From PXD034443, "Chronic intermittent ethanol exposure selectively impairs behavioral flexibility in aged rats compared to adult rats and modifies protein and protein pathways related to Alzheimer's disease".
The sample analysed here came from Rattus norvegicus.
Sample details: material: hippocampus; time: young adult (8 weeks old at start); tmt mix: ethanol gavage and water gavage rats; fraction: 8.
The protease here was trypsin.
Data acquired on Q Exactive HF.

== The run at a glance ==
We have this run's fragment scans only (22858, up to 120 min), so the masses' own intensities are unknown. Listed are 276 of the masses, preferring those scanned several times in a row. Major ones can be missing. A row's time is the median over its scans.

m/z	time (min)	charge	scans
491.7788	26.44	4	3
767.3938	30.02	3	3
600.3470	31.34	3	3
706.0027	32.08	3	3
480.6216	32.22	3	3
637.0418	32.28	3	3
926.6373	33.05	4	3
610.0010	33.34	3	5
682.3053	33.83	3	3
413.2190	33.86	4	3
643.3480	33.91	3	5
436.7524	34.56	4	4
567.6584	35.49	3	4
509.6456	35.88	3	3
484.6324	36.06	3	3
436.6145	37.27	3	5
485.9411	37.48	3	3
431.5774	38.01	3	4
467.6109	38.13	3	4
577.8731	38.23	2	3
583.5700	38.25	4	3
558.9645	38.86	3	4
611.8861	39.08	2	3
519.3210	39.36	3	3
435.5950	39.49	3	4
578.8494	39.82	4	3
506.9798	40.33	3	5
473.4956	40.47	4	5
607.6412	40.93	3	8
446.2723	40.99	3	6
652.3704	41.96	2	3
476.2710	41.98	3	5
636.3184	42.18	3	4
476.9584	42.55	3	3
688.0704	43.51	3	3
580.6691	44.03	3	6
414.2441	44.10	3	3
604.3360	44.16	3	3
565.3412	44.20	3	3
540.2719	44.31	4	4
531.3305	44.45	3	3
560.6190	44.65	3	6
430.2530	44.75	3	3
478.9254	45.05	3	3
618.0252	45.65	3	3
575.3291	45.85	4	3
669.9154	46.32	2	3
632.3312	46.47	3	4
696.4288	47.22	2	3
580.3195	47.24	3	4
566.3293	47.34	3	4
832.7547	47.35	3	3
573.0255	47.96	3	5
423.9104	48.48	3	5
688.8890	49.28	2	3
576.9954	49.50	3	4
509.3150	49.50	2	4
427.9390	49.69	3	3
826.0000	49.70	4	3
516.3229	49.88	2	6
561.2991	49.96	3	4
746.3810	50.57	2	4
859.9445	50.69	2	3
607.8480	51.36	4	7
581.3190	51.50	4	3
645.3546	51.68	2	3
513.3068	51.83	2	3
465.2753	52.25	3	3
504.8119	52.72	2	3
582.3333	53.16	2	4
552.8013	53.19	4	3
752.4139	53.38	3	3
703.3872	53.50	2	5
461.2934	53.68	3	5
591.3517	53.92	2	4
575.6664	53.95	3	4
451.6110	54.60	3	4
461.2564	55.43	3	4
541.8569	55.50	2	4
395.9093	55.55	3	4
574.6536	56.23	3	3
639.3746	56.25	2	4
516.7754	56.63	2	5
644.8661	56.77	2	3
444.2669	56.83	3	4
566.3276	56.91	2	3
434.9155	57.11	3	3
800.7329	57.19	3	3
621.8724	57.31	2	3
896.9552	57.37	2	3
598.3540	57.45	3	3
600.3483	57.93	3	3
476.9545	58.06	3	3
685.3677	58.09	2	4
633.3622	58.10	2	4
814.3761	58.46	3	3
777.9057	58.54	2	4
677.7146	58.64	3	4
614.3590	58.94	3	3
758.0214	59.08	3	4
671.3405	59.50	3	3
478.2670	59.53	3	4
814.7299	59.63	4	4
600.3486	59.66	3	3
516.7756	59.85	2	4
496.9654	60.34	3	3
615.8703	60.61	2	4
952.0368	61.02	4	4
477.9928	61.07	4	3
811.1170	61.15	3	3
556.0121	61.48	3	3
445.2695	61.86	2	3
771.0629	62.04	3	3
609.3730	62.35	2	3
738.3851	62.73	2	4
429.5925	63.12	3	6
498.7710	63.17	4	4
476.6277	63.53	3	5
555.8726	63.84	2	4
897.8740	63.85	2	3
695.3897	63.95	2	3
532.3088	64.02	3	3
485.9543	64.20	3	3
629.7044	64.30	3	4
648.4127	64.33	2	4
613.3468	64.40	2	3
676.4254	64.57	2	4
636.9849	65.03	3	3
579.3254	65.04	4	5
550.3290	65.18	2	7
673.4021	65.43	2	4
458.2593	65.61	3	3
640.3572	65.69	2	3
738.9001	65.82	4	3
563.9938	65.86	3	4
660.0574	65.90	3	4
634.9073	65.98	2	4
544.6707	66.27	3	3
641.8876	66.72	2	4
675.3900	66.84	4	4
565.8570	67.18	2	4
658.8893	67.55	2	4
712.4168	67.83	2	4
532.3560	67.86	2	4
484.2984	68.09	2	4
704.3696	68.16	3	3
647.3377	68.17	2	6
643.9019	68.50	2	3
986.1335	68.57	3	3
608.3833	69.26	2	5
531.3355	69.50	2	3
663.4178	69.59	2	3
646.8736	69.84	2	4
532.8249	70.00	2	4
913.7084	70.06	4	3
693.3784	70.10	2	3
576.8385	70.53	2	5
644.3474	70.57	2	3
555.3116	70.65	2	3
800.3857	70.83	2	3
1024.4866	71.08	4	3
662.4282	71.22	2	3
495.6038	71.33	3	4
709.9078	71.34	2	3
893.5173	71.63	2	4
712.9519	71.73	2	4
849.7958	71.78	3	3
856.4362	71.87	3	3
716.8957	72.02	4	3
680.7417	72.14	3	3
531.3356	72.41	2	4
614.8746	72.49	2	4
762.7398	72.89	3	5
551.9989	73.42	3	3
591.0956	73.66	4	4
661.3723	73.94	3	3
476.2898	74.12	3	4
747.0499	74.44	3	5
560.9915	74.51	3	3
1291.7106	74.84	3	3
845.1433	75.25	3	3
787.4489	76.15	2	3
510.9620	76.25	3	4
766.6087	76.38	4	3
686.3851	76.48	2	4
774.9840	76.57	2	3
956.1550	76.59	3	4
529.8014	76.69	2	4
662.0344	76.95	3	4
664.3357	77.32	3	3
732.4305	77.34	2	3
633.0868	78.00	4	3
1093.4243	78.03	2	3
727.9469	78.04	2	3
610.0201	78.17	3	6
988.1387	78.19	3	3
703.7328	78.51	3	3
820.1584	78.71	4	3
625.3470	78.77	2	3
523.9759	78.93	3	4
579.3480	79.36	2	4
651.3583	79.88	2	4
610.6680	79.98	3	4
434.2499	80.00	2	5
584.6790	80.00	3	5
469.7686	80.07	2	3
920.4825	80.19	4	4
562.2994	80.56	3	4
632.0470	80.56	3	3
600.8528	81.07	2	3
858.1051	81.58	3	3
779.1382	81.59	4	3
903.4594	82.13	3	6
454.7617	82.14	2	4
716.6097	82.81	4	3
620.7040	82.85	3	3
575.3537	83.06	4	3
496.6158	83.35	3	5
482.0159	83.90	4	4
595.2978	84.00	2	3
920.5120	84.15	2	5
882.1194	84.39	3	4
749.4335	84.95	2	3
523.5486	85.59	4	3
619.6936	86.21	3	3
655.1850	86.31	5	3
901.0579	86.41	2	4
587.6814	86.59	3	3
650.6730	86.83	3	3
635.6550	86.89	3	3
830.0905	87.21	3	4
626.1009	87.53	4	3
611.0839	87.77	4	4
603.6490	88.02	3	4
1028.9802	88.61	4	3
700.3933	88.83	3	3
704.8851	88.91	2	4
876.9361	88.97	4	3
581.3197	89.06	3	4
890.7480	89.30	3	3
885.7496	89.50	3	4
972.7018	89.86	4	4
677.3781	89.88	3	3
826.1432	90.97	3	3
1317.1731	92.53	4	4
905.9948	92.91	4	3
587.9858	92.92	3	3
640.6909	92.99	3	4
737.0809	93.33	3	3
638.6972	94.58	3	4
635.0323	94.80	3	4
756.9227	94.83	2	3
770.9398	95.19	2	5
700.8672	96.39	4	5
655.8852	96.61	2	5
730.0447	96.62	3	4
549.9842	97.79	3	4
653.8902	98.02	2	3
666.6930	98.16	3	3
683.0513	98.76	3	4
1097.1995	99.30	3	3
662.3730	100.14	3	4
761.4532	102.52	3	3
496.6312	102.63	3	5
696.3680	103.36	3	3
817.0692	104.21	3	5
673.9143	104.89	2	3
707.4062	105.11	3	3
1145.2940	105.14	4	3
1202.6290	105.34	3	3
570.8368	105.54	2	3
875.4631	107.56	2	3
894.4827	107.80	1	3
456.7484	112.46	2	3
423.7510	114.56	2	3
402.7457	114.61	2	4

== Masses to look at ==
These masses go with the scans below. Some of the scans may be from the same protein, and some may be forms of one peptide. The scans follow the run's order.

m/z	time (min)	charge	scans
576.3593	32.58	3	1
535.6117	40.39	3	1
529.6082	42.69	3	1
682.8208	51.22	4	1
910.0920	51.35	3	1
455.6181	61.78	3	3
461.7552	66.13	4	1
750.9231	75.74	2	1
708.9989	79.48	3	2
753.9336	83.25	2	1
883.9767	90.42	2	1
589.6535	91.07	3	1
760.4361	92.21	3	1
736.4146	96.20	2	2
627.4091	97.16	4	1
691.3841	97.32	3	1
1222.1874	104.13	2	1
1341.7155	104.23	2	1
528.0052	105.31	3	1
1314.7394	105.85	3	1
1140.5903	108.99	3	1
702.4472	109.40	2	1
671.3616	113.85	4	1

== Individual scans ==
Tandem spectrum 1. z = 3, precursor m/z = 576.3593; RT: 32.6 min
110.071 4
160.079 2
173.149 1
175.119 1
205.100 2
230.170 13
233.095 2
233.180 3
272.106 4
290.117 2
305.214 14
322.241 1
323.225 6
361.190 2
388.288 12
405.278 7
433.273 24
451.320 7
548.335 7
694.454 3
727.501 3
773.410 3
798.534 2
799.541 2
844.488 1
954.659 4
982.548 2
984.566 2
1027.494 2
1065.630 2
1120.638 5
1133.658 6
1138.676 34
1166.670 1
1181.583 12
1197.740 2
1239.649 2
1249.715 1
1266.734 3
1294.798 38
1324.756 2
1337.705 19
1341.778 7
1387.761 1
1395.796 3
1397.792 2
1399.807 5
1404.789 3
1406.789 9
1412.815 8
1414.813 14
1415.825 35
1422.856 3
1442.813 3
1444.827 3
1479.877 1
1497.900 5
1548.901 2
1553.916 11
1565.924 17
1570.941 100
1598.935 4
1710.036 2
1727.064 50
Interpreted peaks:
451.320  y1
954.659  y3
1197.740  y5
1294.798  y6
433.273  b1
773.410  b4
405.278  a1
1727.064  p
305.214  cleaved tag
Leading candidate: (tmtpro)-QPNEAK(tmtpro)K(tmtpro)
Match confidence: 0.95
Alternative assignments: n/a
From: Serine protease inhibitor A3L (Serpina3l, P05544)

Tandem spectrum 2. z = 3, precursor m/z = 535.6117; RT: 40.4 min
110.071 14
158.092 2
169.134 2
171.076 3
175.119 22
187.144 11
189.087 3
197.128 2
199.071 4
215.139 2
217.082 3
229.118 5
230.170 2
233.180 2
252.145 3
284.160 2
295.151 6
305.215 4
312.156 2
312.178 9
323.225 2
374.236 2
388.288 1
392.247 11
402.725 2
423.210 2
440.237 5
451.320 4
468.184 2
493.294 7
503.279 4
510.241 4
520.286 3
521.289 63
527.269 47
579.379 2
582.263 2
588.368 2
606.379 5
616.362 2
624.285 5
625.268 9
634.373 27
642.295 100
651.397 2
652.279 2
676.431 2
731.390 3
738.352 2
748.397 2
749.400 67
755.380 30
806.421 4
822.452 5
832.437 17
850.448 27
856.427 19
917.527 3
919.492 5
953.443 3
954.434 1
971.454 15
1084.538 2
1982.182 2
Interpreted peaks:
175.119  y1
312.178  y2
440.237  y3
527.269  y4
642.295  y5
755.380  y6
856.427  y7
971.454  y8
1084.538  y9
392.247  b1
521.289  b2
634.373  b3
749.400  b4
850.448  b5
158.092  y1-NH3
295.151  y2-NH3
423.210  y3-NH3
510.241  y4-NH3
624.285  y5-H2O
625.268  y5-NH3
738.352  y6-NH3
953.443  y8-H2O
954.434  y8-NH3
503.279  b2-H2O
616.362  b3-H2O
731.390  b4-H2O
832.437  b5-H2O
493.294  a2
606.379  a3
822.452  a5
187.144  internal-TI-CO
189.087  internal-DT-CO
197.128  internal-TI-H2O
199.071  internal-DT-H2O
215.139  internal-TI
217.082  internal-DT
229.118  internal-LD
468.184  internal-DSQH
110.071  H immonium
305.215  cleaved tag
Leading candidate: (tmtpro)-SELDTIDSQHR
Match confidence: 0.99
Alternative assignments: n/a
From: Excitatory amino acid transporter 2 (Slc1a2, P31596)

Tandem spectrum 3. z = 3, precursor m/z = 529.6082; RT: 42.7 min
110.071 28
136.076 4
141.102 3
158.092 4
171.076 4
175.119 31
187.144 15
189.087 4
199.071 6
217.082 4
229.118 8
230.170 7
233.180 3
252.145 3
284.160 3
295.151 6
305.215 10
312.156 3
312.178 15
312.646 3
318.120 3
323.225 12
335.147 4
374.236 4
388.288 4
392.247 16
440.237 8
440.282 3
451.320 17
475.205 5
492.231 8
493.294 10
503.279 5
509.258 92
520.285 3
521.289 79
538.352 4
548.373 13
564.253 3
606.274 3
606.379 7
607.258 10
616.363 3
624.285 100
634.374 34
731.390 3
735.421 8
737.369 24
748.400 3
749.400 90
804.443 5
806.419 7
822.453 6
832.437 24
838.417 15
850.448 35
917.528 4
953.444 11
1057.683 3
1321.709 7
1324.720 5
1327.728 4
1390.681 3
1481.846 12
Relative to scan 2, the neutral mass is about 18.01 Da lighter. Shared peaks include that scan's b1, b2, b3, b4, b5, y1, y2 and y3. Moved by the same mass: that scan's y4 to 509.258, y5 to 624.285, y6 to 737.369, y7 to 838.417, y8 to 953.444.
Interpreted peaks:
175.119  y1
312.178  y2
440.237  y3
509.258  y4
624.285  y5
312.646  y5 2+
737.369  y6
838.417  y7
953.444  y8
392.247  b1
521.289  b2
634.374  b3
749.400  b4
850.448  b5
158.092  y1-NH3
295.151  y2-NH3
492.231  y4-NH3
606.274  y5-H2O
607.258  y5-NH3
503.279  b2-H2O
616.363  b3-H2O
731.390  b4-H2O
832.437  b5-H2O
493.294  a2
606.379  a3
822.453  a5
189.087  internal-DT-CO
199.071  internal-DT-H2O
217.082  internal-DT
229.118  internal-LD
335.147  internal-S(-h2o)QH
110.071  H immonium
305.215  cleaved tag
Leading candidate: (tmtpro)-SELDTIDS(-h2o)QHR
Match confidence: 0.90
Alternative assignments: n/a
From: Excitatory amino acid transporter 2 (Slc1a2, P31596)

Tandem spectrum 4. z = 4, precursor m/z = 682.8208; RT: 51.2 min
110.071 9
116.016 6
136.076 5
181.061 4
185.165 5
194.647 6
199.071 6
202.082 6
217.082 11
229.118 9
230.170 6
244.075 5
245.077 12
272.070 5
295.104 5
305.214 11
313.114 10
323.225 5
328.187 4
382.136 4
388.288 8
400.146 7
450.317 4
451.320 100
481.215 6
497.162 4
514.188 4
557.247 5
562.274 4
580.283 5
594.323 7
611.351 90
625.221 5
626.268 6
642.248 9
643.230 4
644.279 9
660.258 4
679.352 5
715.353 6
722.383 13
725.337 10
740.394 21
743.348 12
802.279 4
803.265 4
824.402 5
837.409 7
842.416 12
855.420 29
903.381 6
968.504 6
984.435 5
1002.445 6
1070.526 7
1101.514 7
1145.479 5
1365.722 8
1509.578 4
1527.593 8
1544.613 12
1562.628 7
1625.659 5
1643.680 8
Interpreted peaks:
451.320  y1
611.351  y2
740.394  y3
855.420  y4
968.504  y5
217.082  b2
660.258  b6
1562.628  b14
594.323  y2-NH3
722.383  y3-H2O
837.409  y4-H2O
199.071  b2-H2O
313.114  b3-H2O
400.146  b4-H2O
514.188  b5-H2O
642.248  b6-H2O
643.230  b6-NH3
802.279  b7-H2O
803.265  b7-NH3
1544.613  b14-H2O
1643.680  b15-H2O
202.082  internal-SN
229.118  internal-ID
245.077  internal-DE
328.187  internal-VID
110.071  H immonium
136.076  Y immonium
305.214  cleaved tag
Leading candidate: ESNSNQC(cam)VYAAHNSVVIDEC(cam)K(tmtpro)
Match confidence: 0.90
Alternative assignments: n/a
From: Excitatory amino acid transporter 2 (Slc1a2, P31596)

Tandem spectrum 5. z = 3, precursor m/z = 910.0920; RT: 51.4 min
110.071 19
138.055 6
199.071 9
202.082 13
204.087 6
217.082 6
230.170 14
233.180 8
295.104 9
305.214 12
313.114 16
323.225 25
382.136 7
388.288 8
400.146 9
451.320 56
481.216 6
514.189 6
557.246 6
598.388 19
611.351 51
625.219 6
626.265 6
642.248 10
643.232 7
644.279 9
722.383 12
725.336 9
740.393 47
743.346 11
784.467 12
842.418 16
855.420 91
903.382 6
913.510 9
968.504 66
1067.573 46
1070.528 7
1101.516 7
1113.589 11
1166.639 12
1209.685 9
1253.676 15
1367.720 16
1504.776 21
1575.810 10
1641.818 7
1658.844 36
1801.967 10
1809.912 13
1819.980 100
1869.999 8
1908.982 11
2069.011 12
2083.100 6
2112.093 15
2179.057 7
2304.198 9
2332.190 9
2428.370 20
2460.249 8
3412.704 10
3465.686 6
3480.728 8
The same neutral mass as scan 4, at another charge and at about the same time. Recurring here: scan 4's b2, y1, y2, y3, y4 and y5.
Interpreted peaks:
451.320  y1
611.351  y2
740.393  y3
855.420  y4
968.504  y5
1067.573  y6
1166.639  y7
1253.676  y8
1367.720  y9
1504.776  y10
1575.810  y11
1809.912  y13
1908.982  y14
2069.011  y15
217.082  b2
722.383  y3-H2O
2179.057  y16-H2O
199.071  b2-H2O
313.114  b3-H2O
400.146  b4-H2O
514.189  b5-H2O
642.248  b6-H2O
643.232  b6-NH3
202.082  internal-SN
110.071  H immonium
305.214  cleaved tag
Leading candidate: ESNSNQC(cam)VYAAHNSVVIDEC(cam)K(tmtpro)
Match confidence: 0.99
Alternative assignments: n/a
From: Excitatory amino acid transporter 2 (Slc1a2, P31596)

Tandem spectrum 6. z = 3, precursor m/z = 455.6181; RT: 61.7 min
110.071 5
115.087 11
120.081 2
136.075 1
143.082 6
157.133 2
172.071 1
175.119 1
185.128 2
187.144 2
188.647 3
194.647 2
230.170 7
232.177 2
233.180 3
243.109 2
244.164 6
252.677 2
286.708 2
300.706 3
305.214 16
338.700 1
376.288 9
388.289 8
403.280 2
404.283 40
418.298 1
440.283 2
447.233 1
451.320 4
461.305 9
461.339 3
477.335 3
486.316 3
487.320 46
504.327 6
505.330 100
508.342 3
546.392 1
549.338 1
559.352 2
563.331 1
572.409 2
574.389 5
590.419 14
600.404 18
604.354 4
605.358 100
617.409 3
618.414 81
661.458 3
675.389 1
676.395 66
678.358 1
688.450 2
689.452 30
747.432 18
Interpreted peaks:
451.320  y1
508.342  y2
605.358  y3
676.395  y4
338.700  y4 2+
747.432  y5
404.283  b1
505.330  b2
618.414  b3
689.452  b4
487.320  b2-H2O
600.404  b3-H2O
376.288  a1
477.335  a2
590.419  a3
661.458  a4
115.087  internal-AA-CO
143.082  internal-AA
157.133  internal-LA-CO
185.128  internal-LA
305.214  cleaved tag
Leading candidate: (tmtpro)-VTLAAN(-nh3)GK(tmtpro)
Match confidence: 0.75
Alternative assignments: n/a
From: Excitatory amino acid transporter 2 (Slc1a2, P31596), if the peptide is right

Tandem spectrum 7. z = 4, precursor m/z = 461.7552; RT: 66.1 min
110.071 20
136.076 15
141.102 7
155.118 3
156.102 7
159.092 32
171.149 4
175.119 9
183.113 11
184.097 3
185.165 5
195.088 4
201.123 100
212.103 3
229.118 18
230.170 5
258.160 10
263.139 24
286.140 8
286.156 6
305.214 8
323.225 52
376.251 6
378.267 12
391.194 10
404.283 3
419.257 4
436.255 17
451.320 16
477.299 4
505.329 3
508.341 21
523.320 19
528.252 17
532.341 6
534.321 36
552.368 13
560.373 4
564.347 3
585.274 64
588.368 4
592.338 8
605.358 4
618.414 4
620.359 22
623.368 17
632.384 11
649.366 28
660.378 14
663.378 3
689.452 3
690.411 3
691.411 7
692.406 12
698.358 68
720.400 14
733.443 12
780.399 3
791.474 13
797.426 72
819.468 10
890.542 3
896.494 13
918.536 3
Interpreted peaks:
175.119  y1
391.194  y3
528.252  y4
585.274  y5
698.358  y6
797.426  y7
896.494  y8
780.399  y7-NH3
505.329  a2
110.071  H immonium
159.092  W immonium
305.214  cleaved tag
Leading candidate: (tmtpro)-DLGATWVVLGHSER
Match confidence: 0.99
Alternative assignments: n/a
From: Triosephosphate isomerase (Tpi1, P48500)

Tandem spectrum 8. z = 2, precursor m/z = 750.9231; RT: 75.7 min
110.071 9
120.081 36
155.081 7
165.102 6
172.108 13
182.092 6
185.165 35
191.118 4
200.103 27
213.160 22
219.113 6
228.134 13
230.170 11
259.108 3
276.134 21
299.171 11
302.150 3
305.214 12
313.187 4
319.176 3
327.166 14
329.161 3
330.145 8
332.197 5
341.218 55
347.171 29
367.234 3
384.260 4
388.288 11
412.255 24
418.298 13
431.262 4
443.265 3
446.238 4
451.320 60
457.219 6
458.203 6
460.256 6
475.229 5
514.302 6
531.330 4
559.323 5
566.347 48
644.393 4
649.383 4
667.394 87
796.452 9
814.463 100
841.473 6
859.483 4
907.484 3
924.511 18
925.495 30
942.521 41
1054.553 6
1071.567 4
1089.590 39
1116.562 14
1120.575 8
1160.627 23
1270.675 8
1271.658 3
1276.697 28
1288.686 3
Interpreted peaks:
451.320  y1
566.347  y2
667.394  y3
814.463  y4
942.521  y5
1089.590  y6
1160.627  y7
1288.686  y8
213.160  b2
341.218  b3
412.255  b4
559.323  b5
649.383  y3-H2O
796.452  y4-H2O
924.511  y5-H2O
925.495  y5-NH3
1270.675  y8-H2O
1271.658  y8-NH3
185.165  a2
384.260  a4
531.330  a5
172.108  internal-QA-CO
191.118  internal-AF-CO
200.103  internal-QA
219.113  internal-AF
228.134  internal-VQ
276.134  internal-FQ
299.171  internal-VQA
347.171  internal-QAF
446.238  internal-VQAF
475.229  internal-QAFQ
120.081  F immonium
305.214  cleaved tag
Leading candidate: LVQAFQFTDK(tmtpro)
Match confidence: 0.99
Alternative assignments: n/a
From: Peroxiredoxin-1 (Prdx1, Q63716)

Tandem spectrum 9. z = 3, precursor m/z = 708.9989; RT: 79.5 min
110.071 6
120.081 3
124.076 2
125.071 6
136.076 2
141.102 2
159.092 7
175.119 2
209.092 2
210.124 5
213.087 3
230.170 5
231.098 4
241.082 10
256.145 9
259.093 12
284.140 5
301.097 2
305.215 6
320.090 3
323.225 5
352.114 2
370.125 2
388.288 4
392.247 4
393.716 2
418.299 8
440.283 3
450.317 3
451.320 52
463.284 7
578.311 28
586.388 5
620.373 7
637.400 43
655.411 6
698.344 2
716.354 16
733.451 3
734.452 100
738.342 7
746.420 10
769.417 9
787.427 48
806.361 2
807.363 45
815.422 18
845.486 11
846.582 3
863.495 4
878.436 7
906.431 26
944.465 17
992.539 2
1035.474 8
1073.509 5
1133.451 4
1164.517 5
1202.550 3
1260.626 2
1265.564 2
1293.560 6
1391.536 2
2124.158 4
Interpreted peaks:
451.320  y1
637.400  y2
734.452  y3
863.495  y4
992.539  y5
392.247  b1
463.284  b2
578.311  b3
738.342  b4
1133.451  b7
1391.536  b9
620.373  y2-NH3
845.486  y4-H2O
807.363  b5-H3PO4
906.431  b6-H3PO4
1035.474  b7-H3PO4
1164.517  b8-H3PO4
1293.560  b9-H3PO4
231.098  internal-EE-CO
241.082  internal-EE-H2O
256.145  internal-PW-CO
259.093  internal-EE
284.140  internal-PW
159.092  W immonium
305.215  cleaved tag
Leading candidate: (tmtpro)-SADC(cam)S(ph)VEEEPWK(tmtpro)
Match confidence: 0.99
Alternative assignments: n/a
From: Excitatory amino acid transporter 2 (Slc1a2, P31596)

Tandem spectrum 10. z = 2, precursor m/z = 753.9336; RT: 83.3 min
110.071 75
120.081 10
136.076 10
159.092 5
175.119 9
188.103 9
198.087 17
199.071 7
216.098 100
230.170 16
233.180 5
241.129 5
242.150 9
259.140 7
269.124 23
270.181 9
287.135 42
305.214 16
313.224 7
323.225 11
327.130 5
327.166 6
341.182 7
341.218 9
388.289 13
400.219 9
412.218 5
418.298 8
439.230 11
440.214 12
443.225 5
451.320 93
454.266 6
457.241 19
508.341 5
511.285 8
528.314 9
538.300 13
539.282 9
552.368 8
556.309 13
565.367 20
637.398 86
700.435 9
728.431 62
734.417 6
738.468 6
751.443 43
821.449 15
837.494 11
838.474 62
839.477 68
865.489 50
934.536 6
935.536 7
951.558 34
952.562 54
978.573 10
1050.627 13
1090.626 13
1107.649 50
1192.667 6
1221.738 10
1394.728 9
Interpreted peaks:
451.320  y1
637.398  y2
751.443  y3
838.474  y4
951.558  y5
1050.627  y6
1107.649  y7
216.098  b2
287.135  b3
400.219  b4
457.241  b5
556.309  b6
734.417  y3-NH3
821.449  y4-NH3
934.536  y5-NH3
1090.626  y7-NH3
198.087  b2-H2O
199.071  b2-NH3
269.124  b3-H2O
439.230  b5-H2O
440.214  b5-NH3
538.300  b6-H2O
539.282  b6-NH3
188.103  a2
259.140  a3
528.314  a6
242.150  internal-ALG
270.181  internal-LGV
341.218  internal-ALGV
159.092  W immonium
305.214  cleaved tag
935.536  y5-NH3 isotope
Leading candidate: NTALGVISNWK(tmtpro)
Match confidence: 0.99
Alternative assignments: n/a
From: Nitric oxide synthase 1 (Nos1, P29476)

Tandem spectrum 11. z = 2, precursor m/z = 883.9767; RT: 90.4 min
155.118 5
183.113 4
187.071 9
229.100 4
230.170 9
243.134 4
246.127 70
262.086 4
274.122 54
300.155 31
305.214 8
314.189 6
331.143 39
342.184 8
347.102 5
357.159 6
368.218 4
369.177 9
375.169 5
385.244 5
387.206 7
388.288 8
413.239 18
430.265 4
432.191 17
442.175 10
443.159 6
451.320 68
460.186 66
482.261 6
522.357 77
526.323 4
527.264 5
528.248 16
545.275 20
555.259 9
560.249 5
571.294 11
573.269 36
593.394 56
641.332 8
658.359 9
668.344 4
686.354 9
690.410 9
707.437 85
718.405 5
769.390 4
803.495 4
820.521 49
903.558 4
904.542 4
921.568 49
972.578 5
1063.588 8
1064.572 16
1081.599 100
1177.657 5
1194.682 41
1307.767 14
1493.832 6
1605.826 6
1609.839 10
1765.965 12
Interpreted peaks:
451.320  y1
522.357  y2
593.394  y3
707.437  y4
820.521  y5
921.568  y6
1081.599  y7
1194.682  y8
1307.767  y9
1493.832  y11
274.122  b2
331.143  b3
460.186  b4
573.269  b5
686.354  b6
690.410  y4-NH3
803.495  y5-NH3
903.558  y6-H2O
904.542  y6-NH3
1063.588  y7-H2O
1064.572  y7-NH3
1177.657  y8-NH3
442.175  b4-H2O
555.259  b5-H2O
668.344  b6-H2O
246.127  a2
432.191  a4
545.275  a5
658.359  a6
187.071  internal-GE
243.134  internal-EL
262.086  internal-C(cam)T
300.155  internal-LGE
357.159  internal-IC(cam)T-H2O
375.169  internal-IC(cam)T
387.206  internal-LIC(cam)
413.239  internal-LGEL
305.214  cleaved tag
Leading candidate: C(cam)LGELIC(cam)TLNAAK(tmtpro)
Match confidence: 0.99
Alternative assignments: n/a
From: Triosephosphate isomerase (Tpi1, P48500)

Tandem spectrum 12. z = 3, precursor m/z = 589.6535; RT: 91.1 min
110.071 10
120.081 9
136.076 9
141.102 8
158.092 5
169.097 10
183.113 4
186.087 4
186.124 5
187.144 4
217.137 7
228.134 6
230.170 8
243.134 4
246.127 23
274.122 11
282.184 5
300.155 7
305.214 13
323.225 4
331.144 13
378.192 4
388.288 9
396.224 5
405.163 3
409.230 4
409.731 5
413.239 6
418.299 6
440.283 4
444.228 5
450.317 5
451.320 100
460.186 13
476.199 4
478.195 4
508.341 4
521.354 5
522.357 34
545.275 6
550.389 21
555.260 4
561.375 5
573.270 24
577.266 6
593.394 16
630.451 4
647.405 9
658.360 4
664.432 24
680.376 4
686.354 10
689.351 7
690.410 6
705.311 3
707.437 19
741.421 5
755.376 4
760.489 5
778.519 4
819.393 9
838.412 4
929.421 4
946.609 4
Same neutral mass as scan 11, in a different charge state. Shared peaks include scan 11's b3, b4, b5, b6, y1, y2, y3 and y4.
Interpreted peaks:
451.320  y1
522.357  y2
593.394  y3
707.437  y4
274.122  b2
331.144  b3
460.186  b4
573.270  b5
686.354  b6
690.410  y4-NH3
555.260  b5-H2O
929.421  b8-H2O
246.127  a2
545.275  a5
658.360  a6
158.092  internal-NA-CO
186.087  internal-NA
228.134  internal-LN
243.134  internal-EL
300.155  internal-LGE
413.239  internal-LGEL
305.214  cleaved tag
Leading candidate: C(cam)LGELIC(cam)TLNAAK(tmtpro)
Match confidence: 0.99
Alternative assignments: n/a
From: Triosephosphate isomerase (Tpi1, P48500)

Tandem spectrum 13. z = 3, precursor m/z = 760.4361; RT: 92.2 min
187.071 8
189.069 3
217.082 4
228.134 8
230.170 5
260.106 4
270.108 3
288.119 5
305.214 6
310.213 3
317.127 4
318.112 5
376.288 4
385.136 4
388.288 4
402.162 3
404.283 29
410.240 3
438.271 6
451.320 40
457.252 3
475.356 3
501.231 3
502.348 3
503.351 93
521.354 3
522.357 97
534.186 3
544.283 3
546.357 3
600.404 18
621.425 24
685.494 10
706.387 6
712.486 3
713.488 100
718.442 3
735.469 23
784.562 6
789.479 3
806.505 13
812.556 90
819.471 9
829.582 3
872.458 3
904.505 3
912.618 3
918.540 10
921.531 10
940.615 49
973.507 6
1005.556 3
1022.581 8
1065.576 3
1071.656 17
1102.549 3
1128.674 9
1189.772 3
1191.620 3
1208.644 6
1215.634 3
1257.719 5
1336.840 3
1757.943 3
Interpreted peaks:
451.320  y1
522.357  y2
621.425  y3
735.469  y4
806.505  y5
921.531  y6
1022.581  y7
1208.644  y9
404.283  b1
503.351  b2
600.404  b3
713.488  b4
812.556  b5
940.615  b6
1071.656  b7
1128.674  b8
1257.719  b9
1757.943  b14
718.442  y4-NH3
789.479  y5-NH3
904.505  y6-NH3
1005.556  y7-NH3
1191.620  y9-NH3
376.288  a1
475.356  a2
685.494  a4
784.562  a5
912.618  a6
187.071  internal-GE
189.069  internal-MG
217.082  internal-TD
228.134  internal-VQ
260.106  internal-QM
270.108  internal-GET-H2O
288.119  internal-GET
310.213  internal-VPL
317.127  internal-QMG
318.112  internal-MGE
402.162  internal-TDAN
438.271  internal-PLVQ
305.214  cleaved tag
Leading candidate: (tmtpro)-VVPLVQMGETDANVAK(tmtpro)
Match confidence: 0.99
Alternative assignments: n/a
From: Metabolism of cobalamin associated B (Mmab, A0ABK0L5G5)

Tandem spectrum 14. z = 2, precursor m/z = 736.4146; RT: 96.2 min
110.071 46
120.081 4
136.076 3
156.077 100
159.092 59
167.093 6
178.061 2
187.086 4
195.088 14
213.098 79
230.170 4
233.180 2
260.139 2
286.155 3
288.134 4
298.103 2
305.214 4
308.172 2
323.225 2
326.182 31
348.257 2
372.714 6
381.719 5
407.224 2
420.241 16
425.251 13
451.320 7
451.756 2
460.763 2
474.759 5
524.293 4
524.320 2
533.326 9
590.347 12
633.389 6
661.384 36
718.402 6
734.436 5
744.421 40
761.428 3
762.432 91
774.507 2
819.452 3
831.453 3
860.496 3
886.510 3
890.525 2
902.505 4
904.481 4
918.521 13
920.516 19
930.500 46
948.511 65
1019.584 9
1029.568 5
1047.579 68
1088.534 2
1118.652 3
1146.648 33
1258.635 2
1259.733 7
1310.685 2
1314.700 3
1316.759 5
Relative to scan 7, this peptide measures about 372.18 Da lighter. Moved by the same mass: that scan's y4 to 156.077 (y1 here), y5 to 213.098 (y2 here), y6 to 326.182 (y3 here), y7 to 425.251 (y4 here), y8 to 524.320 (y5 here).
Interpreted peaks:
156.077  y1
213.098  y2
326.182  y3
425.251  y4
524.320  y5
420.241  b1
533.326  b2
590.347  b3
661.384  b4
762.432  b5
948.511  b6
1047.579  b7
1146.648  b8
1259.733  b9
1316.759  b10
195.088  y2-H2O
308.172  y3-H2O
744.421  b5-H2O
930.500  b6-H2O
1029.568  b7-H2O
633.389  a4
734.436  a5
920.516  a6
1019.584  a7
1118.652  a8
260.139  internal-TW-CO
286.155  internal-WV
288.134  internal-TW
110.071  H immonium
159.092  W immonium
305.214  cleaved tag
Leading candidate: (tmtpro)-DLGATWVVLGH
Match confidence: 0.99
Alternative assignments: n/a
From: Triosephosphate isomerase (Tpi1, P48500)

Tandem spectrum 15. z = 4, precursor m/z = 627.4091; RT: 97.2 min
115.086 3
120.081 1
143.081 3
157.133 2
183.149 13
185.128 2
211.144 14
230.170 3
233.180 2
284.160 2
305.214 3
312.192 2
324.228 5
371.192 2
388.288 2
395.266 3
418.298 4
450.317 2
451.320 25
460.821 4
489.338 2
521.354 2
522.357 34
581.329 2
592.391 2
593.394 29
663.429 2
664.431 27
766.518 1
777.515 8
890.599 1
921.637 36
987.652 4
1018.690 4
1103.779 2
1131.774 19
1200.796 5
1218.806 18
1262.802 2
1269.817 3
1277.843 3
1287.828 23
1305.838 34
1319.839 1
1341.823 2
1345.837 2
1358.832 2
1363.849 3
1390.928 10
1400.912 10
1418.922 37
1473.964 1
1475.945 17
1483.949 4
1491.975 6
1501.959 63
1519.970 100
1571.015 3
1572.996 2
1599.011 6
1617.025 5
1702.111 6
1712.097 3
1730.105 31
Interpreted peaks:
451.320  y1
522.357  y2
593.394  y3
664.431  y4
777.515  y5
890.599  y6
987.652  y7
418.298  b1
489.338  b2
921.637  b3
1018.690  b4
1131.774  b5
1218.806  b6
1305.838  b7
1418.922  b8
1519.970  b9
1617.025  b10
1730.105  b11
592.391  y9-H2O 2+
1358.832  y11-NH3
1200.796  b6-H2O
1287.828  b7-H2O
1400.912  b8-H2O
1501.959  b9-H2O
1599.011  b10-H2O
1712.097  b11-H2O
1103.779  a5
1277.843  a7
1390.928  a8
1491.975  a9
1702.111  a11
115.086  internal-AA-CO
143.081  internal-AA
157.133  internal-IA-CO
183.149  internal-PL-CO
185.128  internal-IA
211.144  internal-PL
312.192  internal-LTP
324.228  internal-PLI
395.266  internal-PLIA
305.214  cleaved tag
Leading candidate: (tmtpro)-IAK(tmtpro)PLSSLTPLIAAAK(tmtpro)
Match confidence: 0.99
Alternative assignments: n/a
From: Serine/threonine-protein kinase PAK 1 (Pak1, P35465)

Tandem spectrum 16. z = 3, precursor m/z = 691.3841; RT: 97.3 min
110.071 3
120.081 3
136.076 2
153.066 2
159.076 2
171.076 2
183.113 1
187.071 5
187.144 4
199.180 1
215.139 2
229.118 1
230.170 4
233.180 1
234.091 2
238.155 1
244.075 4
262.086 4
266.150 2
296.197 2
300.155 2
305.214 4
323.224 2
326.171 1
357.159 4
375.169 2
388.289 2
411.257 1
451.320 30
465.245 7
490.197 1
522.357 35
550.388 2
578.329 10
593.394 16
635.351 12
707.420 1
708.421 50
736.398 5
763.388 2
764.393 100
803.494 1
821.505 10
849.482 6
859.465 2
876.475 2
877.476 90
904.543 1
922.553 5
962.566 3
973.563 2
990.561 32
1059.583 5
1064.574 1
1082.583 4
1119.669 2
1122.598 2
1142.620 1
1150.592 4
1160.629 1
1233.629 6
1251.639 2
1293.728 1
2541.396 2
Relative to scan 11, the neutral mass is about 305.19 Da heavier. Recurring here: scan 11's y1, y2 and y3.
Interpreted peaks:
451.320  y1
522.357  y2
593.394  y3
708.421  y4
821.505  y5
411.257  y5 2+
922.553  y6
1082.583  y7
465.245  b1
578.329  b2
635.351  b3
764.393  b4
877.476  b5
990.561  b6
1150.592  b7
1251.639  b8
904.543  y6-H2O
1064.574  y7-H2O
859.465  b5-H2O
1233.629  b8-H2O
736.398  a4
849.482  a5
962.566  a6
1122.598  a7
159.076  internal-GE-CO
187.071  internal-GE
187.144  internal-TL-CO
215.139  internal-TL
229.118  internal-LN(deam)
234.091  internal-C(cam)T-CO
244.075  internal-C(cam)T-H2O
262.086  internal-C(cam)T
300.155  internal-LGE
357.159  internal-IC(cam)T-H2O
375.169  internal-IC(cam)T
490.197  internal-C(cam)TLN(deam)
305.214  cleaved tag
Leading candidate: (tmtpro)-C(cam)LGELIC(cam)TLN(deam)AAK(tmtpro)
Match confidence: 0.99
Alternative assignments: n/a
From: Triosephosphate isomerase (Tpi1, P48500)

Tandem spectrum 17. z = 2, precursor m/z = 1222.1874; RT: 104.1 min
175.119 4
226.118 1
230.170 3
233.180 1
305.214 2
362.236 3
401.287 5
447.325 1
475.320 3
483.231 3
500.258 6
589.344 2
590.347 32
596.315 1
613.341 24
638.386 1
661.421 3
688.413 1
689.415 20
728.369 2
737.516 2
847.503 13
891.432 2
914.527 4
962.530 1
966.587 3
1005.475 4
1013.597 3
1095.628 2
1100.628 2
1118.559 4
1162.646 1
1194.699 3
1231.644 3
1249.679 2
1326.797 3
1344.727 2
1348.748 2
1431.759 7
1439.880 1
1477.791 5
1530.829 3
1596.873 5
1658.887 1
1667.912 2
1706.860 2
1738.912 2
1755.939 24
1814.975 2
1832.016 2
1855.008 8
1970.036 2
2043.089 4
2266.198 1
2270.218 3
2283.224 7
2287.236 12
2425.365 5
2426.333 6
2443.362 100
Interpreted peaks:
175.119  y1
401.287  y3
847.503  y7
962.530  y8
1162.646  y10
1249.679  y11
1348.748  y12
1477.791  y13
1706.860  y15
737.516  b1
966.587  b3
1095.628  b4
1194.699  b5
1596.873  b9
1667.912  b10
1814.975  b11
2043.089  b13
2443.362  p
305.214  cleaved tag
Leading candidate: (tmtpro)-K(tmtpro)NDEVSSLDAFLDLIR
Match confidence: 0.99
Alternative assignments: n/a
From: Excitatory amino acid transporter 2 (Slc1a2, P31596)

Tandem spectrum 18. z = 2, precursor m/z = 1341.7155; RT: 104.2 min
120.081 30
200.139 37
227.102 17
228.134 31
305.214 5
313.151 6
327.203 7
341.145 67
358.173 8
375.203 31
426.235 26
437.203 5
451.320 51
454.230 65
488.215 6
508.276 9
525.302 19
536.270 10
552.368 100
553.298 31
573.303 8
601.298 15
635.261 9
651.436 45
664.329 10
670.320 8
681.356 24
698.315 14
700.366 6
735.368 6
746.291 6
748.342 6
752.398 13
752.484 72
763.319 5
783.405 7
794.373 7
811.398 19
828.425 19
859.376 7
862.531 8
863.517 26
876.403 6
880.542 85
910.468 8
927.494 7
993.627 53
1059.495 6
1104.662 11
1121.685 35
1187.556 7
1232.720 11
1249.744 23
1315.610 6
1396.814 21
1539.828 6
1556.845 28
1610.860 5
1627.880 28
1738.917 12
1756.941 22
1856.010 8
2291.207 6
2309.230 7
Interpreted peaks:
451.320  y1
552.368  y2
651.436  y3
752.484  y4
880.542  y5
993.627  y6
1121.685  y7
1249.744  y8
1396.814  y9
1556.845  y10
1627.880  y11
228.134  b2
375.203  b3
601.298  b5
828.425  b7
927.494  b8
862.531  y5-H2O
863.517  y5-NH3
1104.662  y7-NH3
1232.720  y8-NH3
1539.828  y10-NH3
1610.860  y11-NH3
1738.917  y12-NH3
2291.207  y17-NH3
358.173  b3-NH3
698.315  b6-NH3
811.398  b7-NH3
910.468  b8-NH3
200.139  a2
573.303  a5
227.102  internal-PE
327.203  internal-NLV
341.145  internal-PEN
454.230  internal-PENL
488.215  internal-FPEN
553.298  internal-PENLV
681.356  internal-PENLVQ
120.081  F immonium
305.214  cleaved tag
Leading candidate: NLFPENLVQAC(cam)FQQIQTVTK(tmtpro)
Match confidence: 0.99
Alternative assignments: n/a
From: Excitatory amino acid transporter 2 (Slc1a2, P31596)

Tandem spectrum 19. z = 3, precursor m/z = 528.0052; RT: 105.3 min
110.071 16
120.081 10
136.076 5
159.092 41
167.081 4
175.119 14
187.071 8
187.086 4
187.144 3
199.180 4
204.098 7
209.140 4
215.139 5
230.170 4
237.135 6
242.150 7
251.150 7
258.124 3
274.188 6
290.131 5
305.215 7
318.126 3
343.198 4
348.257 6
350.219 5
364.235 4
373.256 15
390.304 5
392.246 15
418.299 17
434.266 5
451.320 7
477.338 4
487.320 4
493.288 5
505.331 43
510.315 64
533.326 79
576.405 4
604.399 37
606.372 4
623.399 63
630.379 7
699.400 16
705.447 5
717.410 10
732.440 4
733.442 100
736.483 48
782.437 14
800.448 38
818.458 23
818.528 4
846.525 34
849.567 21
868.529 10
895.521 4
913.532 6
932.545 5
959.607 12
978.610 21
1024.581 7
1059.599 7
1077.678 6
Interpreted peaks:
175.119  y1
274.188  y2
373.256  y3
510.315  y4
623.399  y5
736.483  y6
849.567  y7
978.610  y8
1077.678  y9
392.246  b1
505.331  b2
604.399  b3
733.442  b4
846.525  b5
959.607  b6
493.288  y4-NH3
606.372  y5-NH3
487.320  b2-H2O
477.338  a2
576.405  a3
705.447  a4
818.528  a5
209.140  internal-HV-CO
237.135  internal-HV
251.150  internal-LH
350.219  internal-LHV
364.235  internal-ILH
110.071  H immonium
305.215  cleaved tag
Leading candidate: (tmtpro)-SLVEIILHVVR
Match confidence: 0.99
Alternative assignments: n/a
From: 26S proteasome non-ATPase regulatory subunit 13 (Psmd13, B0BN93)

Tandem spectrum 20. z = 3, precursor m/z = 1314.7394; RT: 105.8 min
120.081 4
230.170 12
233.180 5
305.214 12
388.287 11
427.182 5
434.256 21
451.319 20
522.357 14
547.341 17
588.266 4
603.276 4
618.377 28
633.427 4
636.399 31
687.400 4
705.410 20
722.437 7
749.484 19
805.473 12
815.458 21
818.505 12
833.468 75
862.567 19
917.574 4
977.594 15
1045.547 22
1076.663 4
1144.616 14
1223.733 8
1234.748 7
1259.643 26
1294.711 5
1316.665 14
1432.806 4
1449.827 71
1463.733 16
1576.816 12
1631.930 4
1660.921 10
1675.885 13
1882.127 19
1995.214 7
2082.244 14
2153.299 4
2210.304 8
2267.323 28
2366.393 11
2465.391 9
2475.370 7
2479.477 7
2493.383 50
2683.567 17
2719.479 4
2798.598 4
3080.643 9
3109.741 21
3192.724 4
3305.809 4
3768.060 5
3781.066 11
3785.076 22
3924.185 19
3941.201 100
Interpreted peaks:
451.319  y1
522.357  y2
636.399  y3
749.484  y4
862.567  y5
977.594  y6
1076.663  y7
1223.733  y8
1449.827  y10
1882.127  y11
1995.214  y12
2082.244  y13
2153.299  y14
2210.304  y15
2267.323  y16
2366.393  y17
2479.477  y18
2683.567  y20
2798.598  y21
3109.741  y24
434.256  b1
547.341  b2
618.377  b3
705.410  b4
833.468  b5
1045.547  b7
1144.616  b8
1259.643  b9
1316.665  b10
1463.733  b11
1576.816  b12
1675.885  b13
2493.383  b19
2719.479  b21
3080.643  b24
1432.806  y10-NH3
687.400  b4-H2O
815.458  b5-H2O
2475.370  b19-H2O
805.473  a5
2465.391  a19
427.182  internal-PDVD
588.266  internal-PEFVD
633.427  internal-SLK(tmtpro)
120.081  F immonium
305.214  cleaved tag
Leading candidate: (tmtpro)-ELASQPDVDGFLVGGASLK(tmtpro)PEFVDIINAK(tmtpro)
Match confidence: 0.99
Alternative assignments: n/a
From: Triosephosphate isomerase (Tpi1, P48500)

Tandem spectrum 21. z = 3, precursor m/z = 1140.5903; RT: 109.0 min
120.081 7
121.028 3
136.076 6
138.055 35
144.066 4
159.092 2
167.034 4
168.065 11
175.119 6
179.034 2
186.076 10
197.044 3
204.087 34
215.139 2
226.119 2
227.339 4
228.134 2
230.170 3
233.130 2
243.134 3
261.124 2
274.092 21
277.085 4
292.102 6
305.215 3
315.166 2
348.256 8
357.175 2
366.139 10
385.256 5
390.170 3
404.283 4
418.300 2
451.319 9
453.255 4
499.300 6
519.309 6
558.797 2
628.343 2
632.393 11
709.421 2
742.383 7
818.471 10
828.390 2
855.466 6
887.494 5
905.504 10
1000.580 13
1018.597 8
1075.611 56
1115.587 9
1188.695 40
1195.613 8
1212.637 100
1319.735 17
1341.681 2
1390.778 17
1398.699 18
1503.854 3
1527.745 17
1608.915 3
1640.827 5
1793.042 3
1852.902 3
Interpreted peaks:
175.119  y1
385.256  y3
499.300  y4
628.343  y5
742.383  y6
855.466  y7
1115.587  y9
1212.637  y10
1341.681  y11
1398.699  y12
1527.745  y13
1640.827  y14
404.283  b1
519.309  b2
632.393  b3
818.471  b4
905.504  b5
1018.597  b6
1075.611  b7
1188.695  b8
1319.735  b9
1390.778  b10
1503.854  b11
1195.613  y10-NH3
1852.902  y16-CH4SO
887.494  b5-H2O
1000.580  b6-H2O
215.139  internal-IE-CO
228.134  internal-LN
233.130  internal-M(ox)I-CO
243.134  internal-IE
261.124  internal-M(ox)I
277.085  internal-EM(ox)
357.175  internal-LNE
390.170  internal-IEM(ox)
136.076  Y immonium
159.092  W immonium
305.215  cleaved tag
Leading candidate: (tmtpro)-VDIWSLGIMAIEM(ox)IEGEPPYLNENPLR
Match confidence: 0.99
Alternative assignments: n/a
From: Serine/threonine-protein kinase PAK 1 (Pak1, P35465)

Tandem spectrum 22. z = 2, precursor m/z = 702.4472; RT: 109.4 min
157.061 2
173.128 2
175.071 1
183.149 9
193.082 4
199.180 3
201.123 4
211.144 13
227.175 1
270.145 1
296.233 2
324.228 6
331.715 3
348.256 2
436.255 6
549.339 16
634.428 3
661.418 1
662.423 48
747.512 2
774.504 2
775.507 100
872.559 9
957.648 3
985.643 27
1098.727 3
Interpreted peaks:
193.082  y2
436.255  b1
549.339  b2
662.423  b3
775.507  b4
872.559  b5
985.643  b6
1098.727  b7
175.071  y2-H2O
634.428  a3
747.512  a4
957.648  a6
173.128  internal-IS-CO
183.149  internal-LP-CO
199.180  internal-LI-CO
201.123  internal-IS
211.144  internal-LP
227.175  internal-LI
324.228  internal-ILP
Leading candidate: (tmtpro)-MLILPLIISS
Match confidence: 0.99
Alternative assignments: n/a
From: Excitatory amino acid transporter 2 (Slc1a2, P31596)

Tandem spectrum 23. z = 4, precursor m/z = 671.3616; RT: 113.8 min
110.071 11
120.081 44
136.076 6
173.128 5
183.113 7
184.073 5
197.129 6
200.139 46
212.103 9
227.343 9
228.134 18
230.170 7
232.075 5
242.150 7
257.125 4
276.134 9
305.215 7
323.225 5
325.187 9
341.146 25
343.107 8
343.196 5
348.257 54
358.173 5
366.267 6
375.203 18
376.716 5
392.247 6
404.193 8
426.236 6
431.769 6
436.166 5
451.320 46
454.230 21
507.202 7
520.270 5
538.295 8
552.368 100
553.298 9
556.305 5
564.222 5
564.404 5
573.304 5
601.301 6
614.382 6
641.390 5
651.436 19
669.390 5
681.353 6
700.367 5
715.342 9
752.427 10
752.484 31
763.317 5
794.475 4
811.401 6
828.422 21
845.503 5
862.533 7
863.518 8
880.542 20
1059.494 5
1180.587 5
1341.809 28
Same neutral mass as scan 18, in a different charge state, but 10 min later. Shared peaks include scan 18's b3, b5, b7, y1, y2, y3, y4 and y5.
Interpreted peaks:
451.320  y1
552.368  y2
651.436  y3
752.484  y4
880.542  y5
228.134  b2
375.203  b3
601.301  b5
715.342  b6
828.422  b7
862.533  y5-H2O
863.518  y5-NH3
431.769  y5-H2O 2+
358.173  b3-NH3
811.401  b7-NH3
200.139  a2
573.304  a5
232.075  internal-AC(cam)
242.150  internal-QI
257.125  internal-QQ
276.134  internal-FQ
325.187  internal-IQT-H2O
341.146  internal-PEN
343.196  internal-IQT
404.193  internal-FQQ
436.166  internal-C(cam)FQ
454.230  internal-PENL
507.202  internal-QAC(cam)F
553.298  internal-PENLV
564.222  internal-C(cam)FQQ
681.353  internal-PENLVQ
120.081  F immonium
305.215  cleaved tag
Leading candidate: NLFPENLVQAC(cam)FQQIQTVTK(tmtpro)
Match confidence: 0.99
Alternative assignments: n/a
From: Excitatory amino acid transporter 2 (Slc1a2, P31596)

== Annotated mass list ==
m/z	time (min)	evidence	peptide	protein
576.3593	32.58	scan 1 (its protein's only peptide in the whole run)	(tmtpro)-QPNEAK(tmtpro)K(tmtpro)	Serpina3l (rests on one peptide)
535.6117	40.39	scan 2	(tmtpro)-SELDTIDSQHR	Slc1a2
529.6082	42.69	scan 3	(tmtpro)-SELDTIDS(-h2o)QHR	Slc1a2
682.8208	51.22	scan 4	ESNSNQC(cam)VYAAHNSVVIDEC(cam)K(tmtpro)	Slc1a2
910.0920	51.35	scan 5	ESNSNQC(cam)VYAAHNSVVIDEC(cam)K(tmtpro)	Slc1a2
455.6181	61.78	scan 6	(tmtpro)-VTLAAN(-nh3)GK(tmtpro) (uncertain)	Slc1a2, if the peptide is right
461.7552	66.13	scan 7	(tmtpro)-DLGATWVVLGHSER	Tpi1
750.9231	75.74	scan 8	LVQAFQFTDK(tmtpro)	Prdx1
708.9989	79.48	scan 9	(tmtpro)-SADC(cam)S(ph)VEEEPWK(tmtpro)	Slc1a2
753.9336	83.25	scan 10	NTALGVISNWK(tmtpro)	Nos1
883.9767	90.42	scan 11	C(cam)LGELIC(cam)TLNAAK(tmtpro)	Tpi1
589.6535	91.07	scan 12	C(cam)LGELIC(cam)TLNAAK(tmtpro)	Tpi1
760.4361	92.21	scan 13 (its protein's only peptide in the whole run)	(tmtpro)-VVPLVQMGETDANVAK(tmtpro)	Mmab (rests on one peptide)
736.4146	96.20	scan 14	(tmtpro)-DLGATWVVLGH	Tpi1
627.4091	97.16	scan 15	(tmtpro)-IAK(tmtpro)PLSSLTPLIAAAK(tmtpro)	Pak1
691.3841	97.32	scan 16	(tmtpro)-C(cam)LGELIC(cam)TLN(deam)AAK(tmtpro)	Tpi1
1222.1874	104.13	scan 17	(tmtpro)-K(tmtpro)NDEVSSLDAFLDLIR	Slc1a2
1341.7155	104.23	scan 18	NLFPENLVQAC(cam)FQQIQTVTK(tmtpro)	Slc1a2
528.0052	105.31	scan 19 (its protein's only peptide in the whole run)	(tmtpro)-SLVEIILHVVR	Psmd13 (rests on one peptide)
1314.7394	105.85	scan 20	(tmtpro)-ELASQPDVDGFLVGGASLK(tmtpro)PEFVDIINAK(tmtpro)	Tpi1
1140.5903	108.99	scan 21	(tmtpro)-VDIWSLGIMAIEM(ox)IEGEPPYLNENPLR	Pak1
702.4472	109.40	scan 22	(tmtpro)-MLILPLIISS	Slc1a2
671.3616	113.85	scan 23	NLFPENLVQAC(cam)FQQIQTVTK(tmtpro)	Slc1a2

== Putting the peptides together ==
- Scans 2, 3, 4, 5, 9, 17, 18, 22 and 23: 6 peptides of Excitatory amino acid transporter 2 (Slc1a2, P31596). These scans cover residues 91-100, 158-193, 498-508, 530-550 and 559-570 of its 573 residues. Scan 6 may belong here too.
- Scans 7, 11, 12, 14, 16 and 20: 4 peptides of Triosephosphate isomerase (Tpi1, P48500). These scans cover residues 21-33, 86-99 and 220-248 of its 249 residues.
- Scans 15 and 21: 2 peptides of Serine/threonine-protein kinase PAK 1 (Pak1, P35465). These scans cover residues 444-470 and 522-537 of its 544 residues.